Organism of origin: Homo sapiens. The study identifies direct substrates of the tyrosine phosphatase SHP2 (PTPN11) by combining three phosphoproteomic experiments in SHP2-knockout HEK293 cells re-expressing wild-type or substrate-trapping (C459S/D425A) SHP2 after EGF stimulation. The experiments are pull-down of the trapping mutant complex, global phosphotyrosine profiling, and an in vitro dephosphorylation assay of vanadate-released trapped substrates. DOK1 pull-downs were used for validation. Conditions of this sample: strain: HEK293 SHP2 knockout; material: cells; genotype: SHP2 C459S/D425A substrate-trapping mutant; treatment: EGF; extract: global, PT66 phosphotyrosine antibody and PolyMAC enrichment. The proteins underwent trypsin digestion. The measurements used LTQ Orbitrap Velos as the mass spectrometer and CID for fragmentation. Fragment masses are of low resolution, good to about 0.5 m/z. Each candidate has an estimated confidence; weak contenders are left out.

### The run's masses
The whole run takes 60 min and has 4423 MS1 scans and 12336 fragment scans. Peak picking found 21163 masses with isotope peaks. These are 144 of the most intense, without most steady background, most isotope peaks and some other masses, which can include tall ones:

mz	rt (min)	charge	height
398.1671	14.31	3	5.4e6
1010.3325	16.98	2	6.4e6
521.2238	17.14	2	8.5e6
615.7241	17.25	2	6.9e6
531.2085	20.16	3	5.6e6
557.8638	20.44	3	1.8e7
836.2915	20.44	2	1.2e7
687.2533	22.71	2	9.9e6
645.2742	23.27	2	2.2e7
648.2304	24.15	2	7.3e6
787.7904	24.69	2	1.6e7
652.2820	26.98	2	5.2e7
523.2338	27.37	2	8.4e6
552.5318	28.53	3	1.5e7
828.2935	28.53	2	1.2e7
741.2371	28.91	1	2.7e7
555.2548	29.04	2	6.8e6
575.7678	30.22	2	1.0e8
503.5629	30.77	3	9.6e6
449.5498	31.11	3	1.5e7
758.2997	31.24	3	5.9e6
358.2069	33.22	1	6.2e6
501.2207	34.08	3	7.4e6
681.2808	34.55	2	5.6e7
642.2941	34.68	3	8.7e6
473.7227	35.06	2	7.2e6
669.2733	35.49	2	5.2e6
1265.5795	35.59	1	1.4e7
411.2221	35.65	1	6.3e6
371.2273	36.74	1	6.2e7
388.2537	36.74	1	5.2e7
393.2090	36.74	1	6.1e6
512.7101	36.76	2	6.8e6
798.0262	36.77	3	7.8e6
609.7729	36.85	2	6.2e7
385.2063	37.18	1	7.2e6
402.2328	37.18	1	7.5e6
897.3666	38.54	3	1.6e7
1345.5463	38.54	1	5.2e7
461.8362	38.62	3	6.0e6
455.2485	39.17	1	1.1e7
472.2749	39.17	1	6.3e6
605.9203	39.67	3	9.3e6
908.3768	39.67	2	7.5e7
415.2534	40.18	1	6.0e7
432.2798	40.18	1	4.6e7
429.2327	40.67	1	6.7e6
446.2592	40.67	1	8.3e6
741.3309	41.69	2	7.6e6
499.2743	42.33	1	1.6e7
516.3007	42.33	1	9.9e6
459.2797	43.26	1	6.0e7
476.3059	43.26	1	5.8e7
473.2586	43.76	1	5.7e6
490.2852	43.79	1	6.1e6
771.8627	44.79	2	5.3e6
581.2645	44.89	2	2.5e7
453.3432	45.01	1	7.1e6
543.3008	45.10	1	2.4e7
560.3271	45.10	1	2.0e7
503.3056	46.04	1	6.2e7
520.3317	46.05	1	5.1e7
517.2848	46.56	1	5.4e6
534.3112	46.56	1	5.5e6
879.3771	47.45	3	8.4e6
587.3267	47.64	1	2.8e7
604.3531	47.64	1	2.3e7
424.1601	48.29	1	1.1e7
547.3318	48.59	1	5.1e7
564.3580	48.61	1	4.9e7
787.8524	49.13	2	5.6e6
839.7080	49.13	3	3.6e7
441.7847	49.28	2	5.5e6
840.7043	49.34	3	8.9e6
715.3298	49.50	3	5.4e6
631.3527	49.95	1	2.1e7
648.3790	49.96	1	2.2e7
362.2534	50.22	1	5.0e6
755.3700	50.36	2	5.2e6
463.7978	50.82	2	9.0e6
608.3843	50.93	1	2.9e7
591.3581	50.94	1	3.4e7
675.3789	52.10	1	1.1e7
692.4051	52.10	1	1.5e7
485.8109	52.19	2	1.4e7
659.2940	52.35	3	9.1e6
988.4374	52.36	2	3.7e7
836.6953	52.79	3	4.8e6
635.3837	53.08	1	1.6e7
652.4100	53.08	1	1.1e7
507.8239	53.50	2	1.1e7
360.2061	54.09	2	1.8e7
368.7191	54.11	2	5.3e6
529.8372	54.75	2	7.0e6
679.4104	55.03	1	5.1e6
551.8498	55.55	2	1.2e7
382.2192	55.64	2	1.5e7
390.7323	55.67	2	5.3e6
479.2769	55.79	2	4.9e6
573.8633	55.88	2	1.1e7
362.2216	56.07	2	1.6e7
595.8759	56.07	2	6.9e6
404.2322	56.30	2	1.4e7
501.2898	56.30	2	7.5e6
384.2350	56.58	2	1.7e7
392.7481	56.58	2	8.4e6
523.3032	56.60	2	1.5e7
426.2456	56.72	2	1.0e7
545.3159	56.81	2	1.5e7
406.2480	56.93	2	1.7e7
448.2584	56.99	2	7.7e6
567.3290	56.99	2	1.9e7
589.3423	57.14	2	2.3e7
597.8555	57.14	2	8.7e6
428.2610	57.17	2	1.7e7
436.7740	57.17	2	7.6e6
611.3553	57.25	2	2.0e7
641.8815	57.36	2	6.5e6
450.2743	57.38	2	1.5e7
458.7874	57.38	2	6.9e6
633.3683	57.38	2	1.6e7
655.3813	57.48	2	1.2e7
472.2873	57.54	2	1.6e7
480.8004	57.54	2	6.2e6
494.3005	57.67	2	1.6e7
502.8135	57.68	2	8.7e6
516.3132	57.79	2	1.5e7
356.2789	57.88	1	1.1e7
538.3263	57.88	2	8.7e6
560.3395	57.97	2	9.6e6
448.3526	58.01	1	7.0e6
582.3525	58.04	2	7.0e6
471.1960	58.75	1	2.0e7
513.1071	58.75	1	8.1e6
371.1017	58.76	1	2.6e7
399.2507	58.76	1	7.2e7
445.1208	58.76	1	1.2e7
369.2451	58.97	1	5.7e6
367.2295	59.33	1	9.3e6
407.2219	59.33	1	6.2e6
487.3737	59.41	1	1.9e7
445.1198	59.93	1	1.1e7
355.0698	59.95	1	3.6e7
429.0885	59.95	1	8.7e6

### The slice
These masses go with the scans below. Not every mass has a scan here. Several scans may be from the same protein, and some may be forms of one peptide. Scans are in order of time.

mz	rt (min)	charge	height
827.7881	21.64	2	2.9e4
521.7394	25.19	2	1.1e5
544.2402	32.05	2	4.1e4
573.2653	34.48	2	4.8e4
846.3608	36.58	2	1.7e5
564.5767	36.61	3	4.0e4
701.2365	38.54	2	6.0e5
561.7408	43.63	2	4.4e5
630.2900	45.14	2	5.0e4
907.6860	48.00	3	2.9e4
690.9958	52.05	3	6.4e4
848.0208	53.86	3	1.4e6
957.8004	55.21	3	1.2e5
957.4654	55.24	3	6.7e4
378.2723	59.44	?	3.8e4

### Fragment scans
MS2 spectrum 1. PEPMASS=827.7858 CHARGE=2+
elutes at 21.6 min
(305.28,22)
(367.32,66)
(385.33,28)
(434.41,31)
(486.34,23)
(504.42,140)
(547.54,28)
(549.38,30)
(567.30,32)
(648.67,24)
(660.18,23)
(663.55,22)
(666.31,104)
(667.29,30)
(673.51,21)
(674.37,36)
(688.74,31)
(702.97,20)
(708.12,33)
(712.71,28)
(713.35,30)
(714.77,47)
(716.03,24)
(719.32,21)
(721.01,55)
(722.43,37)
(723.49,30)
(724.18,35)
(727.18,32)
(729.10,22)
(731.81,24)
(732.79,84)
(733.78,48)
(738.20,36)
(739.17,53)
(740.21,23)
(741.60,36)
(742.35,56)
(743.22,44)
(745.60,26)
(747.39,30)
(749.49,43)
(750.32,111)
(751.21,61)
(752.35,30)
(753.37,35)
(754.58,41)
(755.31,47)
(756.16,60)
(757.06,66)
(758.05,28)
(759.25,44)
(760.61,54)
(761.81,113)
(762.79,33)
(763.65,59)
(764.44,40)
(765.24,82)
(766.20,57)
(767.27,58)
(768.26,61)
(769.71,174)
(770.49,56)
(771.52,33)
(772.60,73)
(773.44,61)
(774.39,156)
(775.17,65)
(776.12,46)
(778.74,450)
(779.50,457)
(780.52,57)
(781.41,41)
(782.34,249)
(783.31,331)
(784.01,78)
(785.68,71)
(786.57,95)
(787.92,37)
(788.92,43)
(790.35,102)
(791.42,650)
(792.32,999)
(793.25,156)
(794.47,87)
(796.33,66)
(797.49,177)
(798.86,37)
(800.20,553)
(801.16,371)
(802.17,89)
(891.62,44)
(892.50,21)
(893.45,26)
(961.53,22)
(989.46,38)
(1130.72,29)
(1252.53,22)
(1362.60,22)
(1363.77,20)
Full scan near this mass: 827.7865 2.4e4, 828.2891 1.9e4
Peak identities:
y3+ +TGK	305.28
y4+ +E	434.41
y9+	989.46
b4+	567.30
b5+ +V	666.31
b6+ +T	767.27
y8-H3PO4+	790.35
y12-H3PO4+	1362.60
b8-H3PO4+	893.45
b11-H3PO4+	1252.53
y13-H3PO4++ or b6-NH3+	750.32
prec-H3PO4++	778.74
b5+ iso1	667.29
y12-H3PO4+ iso1	1363.77
Assignment: GHY[+79.9663]EVTGS[+79.9663]DDETGK
Confidence: fair, 75%
Alternative assignments: GHY[+79.9663]EVT[+79.9663]GSDDETGK (speculative, 15%)
Localization is not certain.
Protein: Neuroblast differentiation-associated protein AHNAK (AHNAK, Q09666)

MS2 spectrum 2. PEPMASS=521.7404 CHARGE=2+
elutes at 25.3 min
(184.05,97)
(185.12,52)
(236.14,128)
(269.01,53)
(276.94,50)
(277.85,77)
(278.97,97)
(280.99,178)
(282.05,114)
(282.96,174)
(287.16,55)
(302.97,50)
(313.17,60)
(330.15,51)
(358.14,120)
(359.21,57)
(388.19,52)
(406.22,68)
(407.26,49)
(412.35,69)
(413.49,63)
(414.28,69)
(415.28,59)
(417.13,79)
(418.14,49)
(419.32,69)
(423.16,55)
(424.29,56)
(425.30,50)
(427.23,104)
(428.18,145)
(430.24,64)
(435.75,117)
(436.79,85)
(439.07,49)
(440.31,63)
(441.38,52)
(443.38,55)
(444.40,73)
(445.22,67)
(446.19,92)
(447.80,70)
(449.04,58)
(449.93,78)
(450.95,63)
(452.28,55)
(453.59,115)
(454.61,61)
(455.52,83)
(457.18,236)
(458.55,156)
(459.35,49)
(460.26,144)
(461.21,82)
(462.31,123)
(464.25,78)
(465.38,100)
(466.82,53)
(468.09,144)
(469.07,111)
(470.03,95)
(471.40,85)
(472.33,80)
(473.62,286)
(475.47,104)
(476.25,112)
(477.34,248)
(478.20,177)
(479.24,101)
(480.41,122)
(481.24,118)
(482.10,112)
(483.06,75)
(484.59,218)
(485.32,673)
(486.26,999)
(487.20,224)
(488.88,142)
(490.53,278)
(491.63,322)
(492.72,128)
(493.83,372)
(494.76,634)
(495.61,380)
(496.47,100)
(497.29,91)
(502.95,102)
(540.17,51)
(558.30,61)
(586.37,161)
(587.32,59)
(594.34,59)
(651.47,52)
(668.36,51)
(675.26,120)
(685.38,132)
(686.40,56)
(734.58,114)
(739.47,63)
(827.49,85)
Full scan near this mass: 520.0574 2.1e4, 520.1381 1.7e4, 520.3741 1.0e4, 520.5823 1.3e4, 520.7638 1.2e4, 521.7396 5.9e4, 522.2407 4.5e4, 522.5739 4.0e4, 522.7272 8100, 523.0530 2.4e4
Peak identities:
y3+ +VNR	388.19
y4+ +P	485.32
y5+ +T	586.37
y6+ +V	685.38
b2+ +NY[+79.9663]	358.14
b3+ +V	457.18
b4+ +T	558.30
y6-NH3+	668.36
b3-H2O+	439.07
b4-H2O+	540.17
a2+	330.15
y5+ iso1	587.32
y6+ iso1	686.40
Assignment: NY[+79.9663]VTPVNR
Confidence: good, 90%
Alternative assignments: none
Protein: Growth factor receptor-bound protein 2 (GRB2, P62993)

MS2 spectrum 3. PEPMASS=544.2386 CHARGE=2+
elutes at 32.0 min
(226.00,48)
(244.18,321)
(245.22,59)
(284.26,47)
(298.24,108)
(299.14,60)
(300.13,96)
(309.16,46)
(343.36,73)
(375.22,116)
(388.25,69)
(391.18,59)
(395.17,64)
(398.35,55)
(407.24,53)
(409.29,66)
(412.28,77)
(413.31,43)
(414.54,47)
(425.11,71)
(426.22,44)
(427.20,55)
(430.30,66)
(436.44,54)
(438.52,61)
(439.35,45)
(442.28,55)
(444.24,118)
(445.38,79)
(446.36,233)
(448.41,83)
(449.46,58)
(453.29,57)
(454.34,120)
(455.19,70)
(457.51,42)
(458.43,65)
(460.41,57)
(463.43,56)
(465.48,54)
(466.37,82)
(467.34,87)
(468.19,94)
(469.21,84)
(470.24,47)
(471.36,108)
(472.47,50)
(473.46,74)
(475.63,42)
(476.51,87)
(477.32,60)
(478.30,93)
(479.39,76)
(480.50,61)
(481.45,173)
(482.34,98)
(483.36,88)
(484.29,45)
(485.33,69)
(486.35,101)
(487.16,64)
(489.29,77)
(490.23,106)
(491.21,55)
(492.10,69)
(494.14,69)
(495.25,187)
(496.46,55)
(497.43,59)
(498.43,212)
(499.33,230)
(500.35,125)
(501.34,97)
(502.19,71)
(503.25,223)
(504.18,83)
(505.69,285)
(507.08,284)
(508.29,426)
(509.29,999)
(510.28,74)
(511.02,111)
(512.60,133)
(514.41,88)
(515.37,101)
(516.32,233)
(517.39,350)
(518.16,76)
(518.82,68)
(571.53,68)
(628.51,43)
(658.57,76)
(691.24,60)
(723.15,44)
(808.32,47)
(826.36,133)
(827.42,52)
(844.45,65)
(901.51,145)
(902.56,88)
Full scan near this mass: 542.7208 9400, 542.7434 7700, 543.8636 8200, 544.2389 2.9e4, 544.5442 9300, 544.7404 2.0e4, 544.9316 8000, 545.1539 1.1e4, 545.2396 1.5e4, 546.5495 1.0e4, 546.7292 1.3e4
Peak identities:
y2+ +PK	244.18
y3+ +V	343.36
y4+ +T	444.24
y7+ +Y[+79.9663]DV	901.51
b7+	844.45
b7-H2O+	826.36
b7-H2O+ iso1	827.42
y7+ iso1	902.56
Assignment: GEY[+79.9663]DVTVPK
Confidence: good, 90%
Alternative assignments: none
Protein: Neuroblast differentiation-associated protein AHNAK (AHNAK, Q09666)

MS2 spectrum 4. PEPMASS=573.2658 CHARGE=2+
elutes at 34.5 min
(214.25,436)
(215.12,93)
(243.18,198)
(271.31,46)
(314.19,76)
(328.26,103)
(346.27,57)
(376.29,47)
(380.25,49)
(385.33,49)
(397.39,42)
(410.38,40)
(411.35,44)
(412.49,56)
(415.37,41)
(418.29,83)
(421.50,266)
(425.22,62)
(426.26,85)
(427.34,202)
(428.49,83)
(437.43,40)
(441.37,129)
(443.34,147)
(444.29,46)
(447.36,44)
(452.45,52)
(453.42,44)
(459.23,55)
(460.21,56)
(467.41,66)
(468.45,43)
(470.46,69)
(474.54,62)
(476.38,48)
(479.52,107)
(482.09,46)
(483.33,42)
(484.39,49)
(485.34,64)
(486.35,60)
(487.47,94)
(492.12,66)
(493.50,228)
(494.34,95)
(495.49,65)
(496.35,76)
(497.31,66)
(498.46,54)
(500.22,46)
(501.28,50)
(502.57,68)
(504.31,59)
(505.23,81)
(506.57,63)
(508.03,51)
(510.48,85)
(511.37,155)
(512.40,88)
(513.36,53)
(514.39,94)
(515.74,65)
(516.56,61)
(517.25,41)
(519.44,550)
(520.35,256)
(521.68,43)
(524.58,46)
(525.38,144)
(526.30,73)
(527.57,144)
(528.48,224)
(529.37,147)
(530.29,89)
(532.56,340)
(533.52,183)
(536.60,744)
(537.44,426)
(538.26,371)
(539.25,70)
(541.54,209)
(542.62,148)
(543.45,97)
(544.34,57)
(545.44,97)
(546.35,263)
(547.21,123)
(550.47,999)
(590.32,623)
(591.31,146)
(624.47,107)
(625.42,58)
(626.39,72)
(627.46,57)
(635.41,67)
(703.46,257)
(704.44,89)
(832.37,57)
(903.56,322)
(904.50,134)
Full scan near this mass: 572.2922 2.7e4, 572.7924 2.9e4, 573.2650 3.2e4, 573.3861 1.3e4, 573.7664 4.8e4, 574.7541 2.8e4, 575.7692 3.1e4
Peak identities:
y2+ +Y[+79.9663]R	418.29
y3+ +T	519.44
y4+ +A	590.32
y5+ +I	703.46
y7+ +AE	903.56
b2+ +LE	243.18
b3+ +A	314.19
b4+ +E	443.34
b6+ +IA	627.46
y3-H2O+	501.28
a4+	415.37
b4+ iso1	444.29
y3+ iso1	520.35
y4+ iso1	591.31
y5+ iso1	704.44
y7+ iso1	904.50
Assignment: LEAEIATY[+79.9663]R
Confidence: good, 95%
Alternative assignments: none
Protein: Keratin, type I cytoskeletal 18 (KRT18, P05783) (or a close relative)

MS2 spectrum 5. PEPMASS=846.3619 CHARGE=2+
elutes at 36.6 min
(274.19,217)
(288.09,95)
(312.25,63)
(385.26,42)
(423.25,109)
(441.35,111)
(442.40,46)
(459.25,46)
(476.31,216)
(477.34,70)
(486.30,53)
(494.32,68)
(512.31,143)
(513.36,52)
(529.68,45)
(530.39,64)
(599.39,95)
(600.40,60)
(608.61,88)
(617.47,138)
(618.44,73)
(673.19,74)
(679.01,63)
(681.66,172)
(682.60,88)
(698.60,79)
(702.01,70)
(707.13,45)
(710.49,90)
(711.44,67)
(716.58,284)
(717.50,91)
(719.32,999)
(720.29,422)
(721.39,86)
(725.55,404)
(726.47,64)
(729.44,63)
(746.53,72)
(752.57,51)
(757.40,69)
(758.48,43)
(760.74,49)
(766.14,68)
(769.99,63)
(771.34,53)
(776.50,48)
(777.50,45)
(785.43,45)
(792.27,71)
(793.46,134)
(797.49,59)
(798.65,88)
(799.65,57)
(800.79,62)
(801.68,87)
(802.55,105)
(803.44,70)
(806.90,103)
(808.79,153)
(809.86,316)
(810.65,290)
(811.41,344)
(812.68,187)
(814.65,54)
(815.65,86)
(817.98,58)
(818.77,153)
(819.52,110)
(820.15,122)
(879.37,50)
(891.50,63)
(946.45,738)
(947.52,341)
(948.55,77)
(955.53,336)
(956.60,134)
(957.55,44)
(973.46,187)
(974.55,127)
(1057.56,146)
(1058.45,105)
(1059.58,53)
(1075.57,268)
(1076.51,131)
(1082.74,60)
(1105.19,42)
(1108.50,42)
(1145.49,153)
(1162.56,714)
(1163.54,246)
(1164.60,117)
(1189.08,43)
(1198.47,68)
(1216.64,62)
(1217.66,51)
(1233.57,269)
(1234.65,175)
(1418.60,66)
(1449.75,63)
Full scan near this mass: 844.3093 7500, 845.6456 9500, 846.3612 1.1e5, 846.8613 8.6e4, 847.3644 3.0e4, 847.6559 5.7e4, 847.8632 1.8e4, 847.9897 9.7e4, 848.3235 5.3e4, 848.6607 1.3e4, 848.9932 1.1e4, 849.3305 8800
Peak identities:
y2+ +VR	274.19
y4+ +SD	476.31
y5+ +Y[+79.9663]	719.32
y7+ +NI	946.45
y8+ +E	1075.57
y9+ +S	1162.56
y10+ +A	1233.57
y12+ +SE	1449.75
y12++	725.55
b5+	530.39
b9+	973.46
b12+ +Y[+79.9663]SD	1418.60
y8-H2O+	1057.56
y9-NH3+	1145.49
b3-H2O+	312.25
b4-H2O+	441.35
b5-H2O+	512.31
b6-H2O+	599.39
b9-H2O+	955.53
b10-H2O+	1198.47
b6+ or y10++	617.47
y4+ iso1	477.34
b5-H2O+ iso1	513.36
y5+ iso1	720.29
y7+ iso1	947.52
b9-H2O+ iso1	956.60
b9+ iso1	974.55
y8+ iso1	1076.51
y9+ iso1	1163.54
y10+ iso1	1234.65
Assignment: EISEASENIY[+79.9663]SDVR
Confidence: firm, 99%
Alternative assignments: none
Protein: Protein ELYS (AHCTF1, Q8WYP5)

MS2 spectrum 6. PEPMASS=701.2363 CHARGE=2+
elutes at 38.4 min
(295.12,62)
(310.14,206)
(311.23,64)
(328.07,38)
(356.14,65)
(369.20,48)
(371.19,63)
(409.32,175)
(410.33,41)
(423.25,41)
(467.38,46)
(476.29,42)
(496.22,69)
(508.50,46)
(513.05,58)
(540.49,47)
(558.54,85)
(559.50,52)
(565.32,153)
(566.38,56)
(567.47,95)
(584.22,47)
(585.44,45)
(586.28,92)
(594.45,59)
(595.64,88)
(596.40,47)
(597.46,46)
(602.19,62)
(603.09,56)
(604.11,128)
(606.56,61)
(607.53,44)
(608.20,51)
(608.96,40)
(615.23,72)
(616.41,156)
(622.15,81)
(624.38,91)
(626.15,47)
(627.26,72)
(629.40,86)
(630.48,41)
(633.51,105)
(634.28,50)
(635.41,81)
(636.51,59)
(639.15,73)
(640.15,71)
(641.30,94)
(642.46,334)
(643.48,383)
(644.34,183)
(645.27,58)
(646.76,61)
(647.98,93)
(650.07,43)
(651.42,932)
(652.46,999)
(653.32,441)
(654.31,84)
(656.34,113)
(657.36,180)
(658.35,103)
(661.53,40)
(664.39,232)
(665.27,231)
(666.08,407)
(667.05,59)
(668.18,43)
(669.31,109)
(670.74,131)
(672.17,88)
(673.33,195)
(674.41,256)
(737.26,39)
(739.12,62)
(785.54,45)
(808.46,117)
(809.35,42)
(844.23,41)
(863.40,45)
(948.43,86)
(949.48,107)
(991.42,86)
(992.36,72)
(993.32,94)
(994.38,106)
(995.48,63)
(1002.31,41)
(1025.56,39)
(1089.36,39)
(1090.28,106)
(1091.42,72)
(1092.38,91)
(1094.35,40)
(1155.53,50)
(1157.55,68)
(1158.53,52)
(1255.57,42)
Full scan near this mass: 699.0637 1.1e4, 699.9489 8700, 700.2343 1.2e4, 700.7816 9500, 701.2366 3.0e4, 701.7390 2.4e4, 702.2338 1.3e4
Peak identities: -
Assignment: no reliable match

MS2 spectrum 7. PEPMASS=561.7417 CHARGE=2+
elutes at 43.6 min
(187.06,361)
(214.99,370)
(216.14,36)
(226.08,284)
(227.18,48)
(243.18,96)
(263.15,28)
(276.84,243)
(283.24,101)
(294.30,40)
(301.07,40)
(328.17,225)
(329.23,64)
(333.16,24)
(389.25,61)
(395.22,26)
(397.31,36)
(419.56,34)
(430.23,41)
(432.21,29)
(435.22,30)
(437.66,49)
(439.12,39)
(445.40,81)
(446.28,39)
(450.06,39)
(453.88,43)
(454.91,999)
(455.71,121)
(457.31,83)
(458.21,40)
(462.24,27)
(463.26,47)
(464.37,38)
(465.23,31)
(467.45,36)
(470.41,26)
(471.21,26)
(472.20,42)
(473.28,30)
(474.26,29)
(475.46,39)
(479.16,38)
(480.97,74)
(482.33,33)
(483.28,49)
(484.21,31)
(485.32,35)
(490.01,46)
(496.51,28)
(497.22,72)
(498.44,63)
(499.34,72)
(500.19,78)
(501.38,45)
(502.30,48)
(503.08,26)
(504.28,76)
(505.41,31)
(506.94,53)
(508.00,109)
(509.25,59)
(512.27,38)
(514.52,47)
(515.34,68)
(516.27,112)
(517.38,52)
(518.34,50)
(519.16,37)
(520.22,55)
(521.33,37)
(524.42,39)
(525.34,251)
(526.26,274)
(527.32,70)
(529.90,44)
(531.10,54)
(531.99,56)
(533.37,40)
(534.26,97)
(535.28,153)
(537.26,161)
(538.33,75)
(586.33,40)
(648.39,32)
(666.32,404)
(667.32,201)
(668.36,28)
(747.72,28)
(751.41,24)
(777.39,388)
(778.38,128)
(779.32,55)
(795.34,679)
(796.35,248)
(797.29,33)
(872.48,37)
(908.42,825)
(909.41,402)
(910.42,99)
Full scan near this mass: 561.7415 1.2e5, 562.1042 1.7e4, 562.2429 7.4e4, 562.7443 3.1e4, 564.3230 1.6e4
Peak identities:
y2+ +FK	294.30
y3+ +Y[+79.9663]	537.26
y4+ +E	666.32
y5+ +E	795.34
y6+ +I	908.42
y6++	454.91
b2+ +DV	214.99
b3+ +I	328.17
b4+ +E	457.31
b5+ +E	586.33
y3-NH3+	520.22
a2+	187.06
y3+ iso1	538.33
y4+ iso1	667.32
y5+ iso1	796.35
y6+ iso1	909.41
Assignment: DVIEEY[+79.9663]FK
Confidence: firm, 99%
Alternative assignments: none
Protein: Small ribosomal subunit protein eS12 (RPS12, P25398)

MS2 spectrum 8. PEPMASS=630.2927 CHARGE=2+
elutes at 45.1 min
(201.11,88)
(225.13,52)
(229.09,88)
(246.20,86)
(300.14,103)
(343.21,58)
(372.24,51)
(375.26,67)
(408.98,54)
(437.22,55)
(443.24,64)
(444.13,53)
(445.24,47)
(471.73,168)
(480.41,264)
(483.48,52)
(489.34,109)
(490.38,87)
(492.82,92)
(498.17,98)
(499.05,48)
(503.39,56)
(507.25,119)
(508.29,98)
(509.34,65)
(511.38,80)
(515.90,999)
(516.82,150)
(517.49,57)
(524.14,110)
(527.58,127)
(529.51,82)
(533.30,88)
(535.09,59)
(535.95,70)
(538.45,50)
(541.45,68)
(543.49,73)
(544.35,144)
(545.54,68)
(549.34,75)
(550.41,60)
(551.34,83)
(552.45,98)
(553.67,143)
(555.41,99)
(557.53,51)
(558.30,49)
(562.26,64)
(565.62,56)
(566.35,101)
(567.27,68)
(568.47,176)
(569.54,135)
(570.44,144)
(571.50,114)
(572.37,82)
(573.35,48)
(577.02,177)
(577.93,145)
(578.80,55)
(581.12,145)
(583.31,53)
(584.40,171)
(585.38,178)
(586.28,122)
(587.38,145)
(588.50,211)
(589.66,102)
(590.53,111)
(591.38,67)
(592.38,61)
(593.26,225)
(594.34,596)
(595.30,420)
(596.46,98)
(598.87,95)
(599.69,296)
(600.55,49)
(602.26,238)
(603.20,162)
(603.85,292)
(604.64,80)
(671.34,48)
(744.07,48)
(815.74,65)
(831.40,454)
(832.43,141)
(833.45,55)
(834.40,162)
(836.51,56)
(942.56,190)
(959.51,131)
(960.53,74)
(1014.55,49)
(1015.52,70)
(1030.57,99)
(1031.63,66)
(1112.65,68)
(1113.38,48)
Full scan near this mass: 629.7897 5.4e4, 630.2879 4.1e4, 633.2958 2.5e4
Peak identities:
y2+ +VK	246.20
y3+ +E	375.26
y4+ +N	489.34
y5+ +V	588.50
y6+ +Y[+79.9663]	831.40
y7+ +Q	959.51
y7++	480.41
y8+ +A	1030.57
y8++	515.90
b2+ +DL	229.09
b3+ +A	300.14
b5+ +QY[+79.9663]	671.34
b9+	1112.65
a2+	201.11
y5+ iso1	589.66
y6+ iso1	832.43
y7+ iso1	960.53
y8+ iso1	1031.63
Assignment: DLAQY[+79.9663]VNEVK via the M+1 peak
Confidence: firm, 99%
Alternative assignments: none
Protein: Guanine nucleotide exchange factor VAV3 (VAV3, Q9UKW4)

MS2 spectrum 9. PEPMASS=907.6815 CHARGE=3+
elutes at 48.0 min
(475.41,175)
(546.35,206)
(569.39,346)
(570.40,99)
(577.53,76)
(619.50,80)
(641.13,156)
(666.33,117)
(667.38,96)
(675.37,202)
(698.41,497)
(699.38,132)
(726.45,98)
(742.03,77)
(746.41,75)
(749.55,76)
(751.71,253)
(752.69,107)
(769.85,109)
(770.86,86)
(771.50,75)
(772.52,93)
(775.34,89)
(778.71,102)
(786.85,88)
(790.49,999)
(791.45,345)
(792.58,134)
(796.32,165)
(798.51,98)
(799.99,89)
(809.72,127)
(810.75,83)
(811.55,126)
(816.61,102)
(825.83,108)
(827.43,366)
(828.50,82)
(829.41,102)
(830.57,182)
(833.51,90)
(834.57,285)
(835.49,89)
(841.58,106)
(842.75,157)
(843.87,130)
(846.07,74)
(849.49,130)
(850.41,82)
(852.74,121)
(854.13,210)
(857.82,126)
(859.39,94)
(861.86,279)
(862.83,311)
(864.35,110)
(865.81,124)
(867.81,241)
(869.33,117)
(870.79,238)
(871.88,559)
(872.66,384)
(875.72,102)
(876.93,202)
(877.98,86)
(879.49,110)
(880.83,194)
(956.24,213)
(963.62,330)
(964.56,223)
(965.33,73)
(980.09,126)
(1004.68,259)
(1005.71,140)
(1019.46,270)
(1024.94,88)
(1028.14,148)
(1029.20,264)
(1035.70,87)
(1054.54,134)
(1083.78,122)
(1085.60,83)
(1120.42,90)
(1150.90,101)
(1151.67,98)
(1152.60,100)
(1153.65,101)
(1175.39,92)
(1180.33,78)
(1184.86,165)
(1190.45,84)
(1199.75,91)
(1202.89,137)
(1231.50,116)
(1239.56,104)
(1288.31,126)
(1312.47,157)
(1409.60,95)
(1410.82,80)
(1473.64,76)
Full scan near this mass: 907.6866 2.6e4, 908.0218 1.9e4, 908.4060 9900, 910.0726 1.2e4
Peak identities:
y5+	475.41
y6+ +A	546.35
y7+ +E	675.37
y8+ +D	790.49
y10+ +DV	1004.68
y12++ +EM[+15.9949]	641.13
y13+ +E	1409.60
y14++ +E	769.85
y15++ +E	834.57
y17++ +EE	963.62
y18++ +E	1028.14
b7+	796.32
b9+ +EE	1054.54
b11+ +EE	1312.47
b14++ +EEM[+15.9949]	859.39
b21++	1202.89
b23++ +AV	1288.31
b6-H3PO4+	569.39
b7-H3PO4+	698.41
b8-H3PO4+	827.43
b6-H3PO4+ iso1	570.40
b7-H3PO4+ iso1	699.38
y8+ iso1	791.45
b8-H3PO4+ iso1	828.50
y10+ iso1	1005.71
Assignment: GDLS[+79.9663]DVEEEEEEEM[+15.9949]DVDEATGAVK
Confidence: firm, 99%
Alternative assignments: none
Protein: Paired amphipathic helix protein Sin3a (SIN3A, Q96ST3)

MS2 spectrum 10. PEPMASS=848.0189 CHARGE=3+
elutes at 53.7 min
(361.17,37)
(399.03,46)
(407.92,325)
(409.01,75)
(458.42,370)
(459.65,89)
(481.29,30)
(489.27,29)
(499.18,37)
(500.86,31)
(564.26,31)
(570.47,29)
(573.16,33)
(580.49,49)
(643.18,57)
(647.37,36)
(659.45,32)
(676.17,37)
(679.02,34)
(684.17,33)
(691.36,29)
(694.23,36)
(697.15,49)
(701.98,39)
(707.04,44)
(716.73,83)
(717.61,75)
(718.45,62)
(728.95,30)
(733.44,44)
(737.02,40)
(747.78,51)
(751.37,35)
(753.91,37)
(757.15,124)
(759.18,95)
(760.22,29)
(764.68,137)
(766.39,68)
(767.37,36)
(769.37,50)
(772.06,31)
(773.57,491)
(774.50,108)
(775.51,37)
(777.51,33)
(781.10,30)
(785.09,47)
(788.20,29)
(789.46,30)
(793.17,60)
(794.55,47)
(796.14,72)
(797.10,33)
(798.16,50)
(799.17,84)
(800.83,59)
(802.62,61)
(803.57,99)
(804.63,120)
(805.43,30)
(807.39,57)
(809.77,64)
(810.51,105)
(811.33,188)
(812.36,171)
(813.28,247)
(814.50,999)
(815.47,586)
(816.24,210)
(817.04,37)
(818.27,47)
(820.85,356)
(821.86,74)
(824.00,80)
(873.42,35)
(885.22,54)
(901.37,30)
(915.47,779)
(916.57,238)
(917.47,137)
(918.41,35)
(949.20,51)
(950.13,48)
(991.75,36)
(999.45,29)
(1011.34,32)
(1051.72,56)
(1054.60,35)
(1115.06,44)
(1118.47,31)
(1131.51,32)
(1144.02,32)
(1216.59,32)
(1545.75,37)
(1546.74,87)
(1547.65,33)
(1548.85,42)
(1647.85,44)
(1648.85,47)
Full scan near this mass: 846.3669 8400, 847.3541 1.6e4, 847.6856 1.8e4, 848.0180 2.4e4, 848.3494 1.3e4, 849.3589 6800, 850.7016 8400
Peak identities:
y12++	716.73
y13+ +L	1545.75
y13++	773.57
y11-H3PO4+++	407.92
b13-H3PO4++	647.37
b15-H3PO4++	747.78
b16-H3PO4++	804.63
y13-H2O++ or y13-NH3++	764.68
Assignment: S[+79.9663]PNAYGGGRGLNS[+79.9663]SNNSHGRSHR
Confidence: tentative, 40%
Alternative assignments: S[+79.9663]PNAYGGGRGLNSS[+79.9663]NNSHGRSHR (speculative, 25%); S[+79.9663]PNAYGGGRGLNSSNNSHGRS[+79.9663]HR (speculative, 5%); S[+79.9663]PNAY[+79.9663]GGGRGLNSSNNSHGRSHR (speculative, 5%); none of these (speculative, 25%)
Localization is not certain.
Protein: RNA-binding motif protein, X-linked-like-3 (RBMXL3, Q8N7X1), if the peptide is right

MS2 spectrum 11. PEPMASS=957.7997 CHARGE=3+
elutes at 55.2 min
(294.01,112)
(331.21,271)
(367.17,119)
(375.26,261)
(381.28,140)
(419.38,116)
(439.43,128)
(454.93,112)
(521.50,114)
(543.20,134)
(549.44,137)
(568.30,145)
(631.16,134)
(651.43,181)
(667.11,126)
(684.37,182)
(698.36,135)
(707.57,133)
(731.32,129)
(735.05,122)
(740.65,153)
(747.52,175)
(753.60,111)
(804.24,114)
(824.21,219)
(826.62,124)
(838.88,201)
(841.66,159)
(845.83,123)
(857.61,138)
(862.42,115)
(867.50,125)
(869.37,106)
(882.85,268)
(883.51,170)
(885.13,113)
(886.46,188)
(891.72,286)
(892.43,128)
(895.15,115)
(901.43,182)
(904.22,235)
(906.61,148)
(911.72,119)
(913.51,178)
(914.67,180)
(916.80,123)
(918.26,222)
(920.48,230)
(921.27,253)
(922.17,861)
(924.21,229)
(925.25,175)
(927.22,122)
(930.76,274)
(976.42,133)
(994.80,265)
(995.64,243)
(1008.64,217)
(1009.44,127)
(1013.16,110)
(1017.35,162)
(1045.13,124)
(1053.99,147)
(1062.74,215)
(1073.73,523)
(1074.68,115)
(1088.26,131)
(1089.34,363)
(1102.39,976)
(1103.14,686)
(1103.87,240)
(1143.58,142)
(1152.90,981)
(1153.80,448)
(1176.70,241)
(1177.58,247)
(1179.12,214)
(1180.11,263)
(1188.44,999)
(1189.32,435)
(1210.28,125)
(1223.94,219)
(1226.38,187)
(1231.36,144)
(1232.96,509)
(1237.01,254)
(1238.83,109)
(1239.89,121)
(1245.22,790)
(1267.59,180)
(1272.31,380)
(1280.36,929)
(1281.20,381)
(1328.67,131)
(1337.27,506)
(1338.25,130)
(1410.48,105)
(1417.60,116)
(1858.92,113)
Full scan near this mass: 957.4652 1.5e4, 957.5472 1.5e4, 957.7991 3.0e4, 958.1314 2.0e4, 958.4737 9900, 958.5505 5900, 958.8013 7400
Peak identities:
y9+	1177.58
y16++	1017.35
y18++ +GI	1102.39
y19++ +T	1152.90
y20++ +A	1188.44
y21++ +L	1245.22
y22++ +A	1280.36
y23++ +I	1337.27
b10+	994.80
b12+ +PF	1238.83
y11-H2O+	1417.60
b23-H3PO4++	1232.96
b20-H3PO4++ or y18-H3PO4++	1053.99
b11-H2O+ or y17++	1073.73
Assignment: TPIALATGIRPFPTEES[+79.9663]IN[+0.9840]DEDIYK
Confidence: tentative, 45%
Alternative assignments: TPIALATGIRPFPTEESINDEDIY[+79.9663]K via the M+1 peak (tentative, 40%)
Protein: Guanine nucleotide exchange factor VAV3 (VAV3, Q9UKW4)

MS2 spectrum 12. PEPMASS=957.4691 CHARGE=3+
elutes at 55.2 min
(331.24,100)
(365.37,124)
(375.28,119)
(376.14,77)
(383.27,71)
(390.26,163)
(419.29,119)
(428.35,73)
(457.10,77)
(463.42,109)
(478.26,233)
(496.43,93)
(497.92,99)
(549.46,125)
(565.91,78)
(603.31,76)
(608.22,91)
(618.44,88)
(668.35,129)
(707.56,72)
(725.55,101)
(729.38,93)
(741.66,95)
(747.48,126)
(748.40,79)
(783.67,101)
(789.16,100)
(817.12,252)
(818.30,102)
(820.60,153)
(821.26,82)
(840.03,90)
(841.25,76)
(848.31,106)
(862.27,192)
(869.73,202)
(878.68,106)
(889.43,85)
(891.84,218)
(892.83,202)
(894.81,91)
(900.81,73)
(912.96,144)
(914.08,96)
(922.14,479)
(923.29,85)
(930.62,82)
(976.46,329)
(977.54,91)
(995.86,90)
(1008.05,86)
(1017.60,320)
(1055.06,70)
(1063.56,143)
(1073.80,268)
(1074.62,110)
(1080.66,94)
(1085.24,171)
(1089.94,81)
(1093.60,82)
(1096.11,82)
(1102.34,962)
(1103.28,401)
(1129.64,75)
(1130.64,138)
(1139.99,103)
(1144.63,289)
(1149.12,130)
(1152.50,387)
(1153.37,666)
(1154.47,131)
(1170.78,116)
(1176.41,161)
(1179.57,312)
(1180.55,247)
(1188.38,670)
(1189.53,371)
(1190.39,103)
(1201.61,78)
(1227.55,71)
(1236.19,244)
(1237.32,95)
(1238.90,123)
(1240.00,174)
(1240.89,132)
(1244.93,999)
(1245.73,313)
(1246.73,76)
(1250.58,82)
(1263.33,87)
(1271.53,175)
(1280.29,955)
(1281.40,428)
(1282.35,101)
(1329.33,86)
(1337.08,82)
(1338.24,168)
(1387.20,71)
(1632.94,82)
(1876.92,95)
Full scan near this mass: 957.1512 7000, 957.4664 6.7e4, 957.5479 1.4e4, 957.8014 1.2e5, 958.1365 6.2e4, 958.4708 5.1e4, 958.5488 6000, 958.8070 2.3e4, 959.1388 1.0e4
Peak identities:
y2+ +Y[+79.9663]K	390.26
y4+ +DI	618.44
y5+ +E	747.48
y6+ +D	862.27
y7+ +N	976.46
y9+ +SI	1176.41
y13++	817.12
y18++	1102.34
y19++ +T	1152.50
y20++ +A	1188.38
y21++ +L	1244.93
y22++ +A	1280.29
y23++ +I	1337.08
b4+	383.27
b5+ +L	496.43
b8+ +ATG	725.55
b10++ +IR	497.92
b12+ +PF	1238.90
b15++ +PTE	783.67
b5-H2O+	478.26
b8-H2O+	707.56
b7+ or b13++	668.35
b17++ or y23+++	891.84
y15+ or b18-H2O+	1876.92
y5+ iso1	748.40
y7+ iso1	977.54
Assignment: TPIALATGIRPFPTEESINDEDIY[+79.9663]K
Confidence: firm, 99%
Alternative assignments: none
Protein: Guanine nucleotide exchange factor VAV3 (VAV3, Q9UKW4)

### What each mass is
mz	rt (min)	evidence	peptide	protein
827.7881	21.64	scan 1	GHY[+79.9663]EVTGS[+79.9663]DDETGK (site uncertain)	AHNAK
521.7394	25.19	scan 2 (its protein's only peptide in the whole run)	NY[+79.9663]VTPVNR	GRB2 (rests on one peptide)
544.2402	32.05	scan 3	GEY[+79.9663]DVTVPK	AHNAK
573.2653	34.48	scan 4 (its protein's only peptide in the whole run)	LEAEIATY[+79.9663]R	KRT18 (or a close relative) (rests on one peptide)
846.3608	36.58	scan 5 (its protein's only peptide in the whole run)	EISEASENIY[+79.9663]SDVR	AHCTF1 (rests on one peptide)
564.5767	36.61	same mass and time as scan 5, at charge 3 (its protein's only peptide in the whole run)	EISEASENIY[+79.9663]SDVR	AHCTF1 (rests on one peptide)
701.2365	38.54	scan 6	no label	-
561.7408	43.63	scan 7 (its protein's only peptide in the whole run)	DVIEEY[+79.9663]FK	RPS12 (rests on one peptide)
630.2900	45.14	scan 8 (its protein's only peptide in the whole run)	DLAQY[+79.9663]VNEVK via the M+1 peak	VAV3 (rests on one peptide)
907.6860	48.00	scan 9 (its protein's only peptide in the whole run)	GDLS[+79.9663]DVEEEEEEEM[+15.9949]DVDEATGAVK	SIN3A (rests on one peptide)
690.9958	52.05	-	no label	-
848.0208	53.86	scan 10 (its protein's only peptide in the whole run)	S[+79.9663]PNAYGGGRGLNS[+79.9663]SNNSHGRSHR (only a guess)	RBMXL3, if the peptide is right (rests on one peptide)
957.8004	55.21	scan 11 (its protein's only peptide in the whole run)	TPIALATGIRPFPTEES[+79.9663]IN[+0.9840]DEDIYK (modification uncertain)	VAV3 (rests on one peptide)
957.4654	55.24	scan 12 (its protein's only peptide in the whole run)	TPIALATGIRPFPTEESINDEDIY[+79.9663]K	VAV3 (rests on one peptide)
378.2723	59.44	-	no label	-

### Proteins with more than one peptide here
- Scans 1 and 3: 2 peptides of Neuroblast differentiation-associated protein AHNAK (AHNAK, Q09666). These scans cover residues 713-721 and 5834-5847 of its 5890 residues.
- Scans 8, 11 and 12: 2 peptides of Guanine nucleotide exchange factor VAV3 (VAV3, Q9UKW4). These scans cover residues 118-142 and 363-372 of its 847 residues.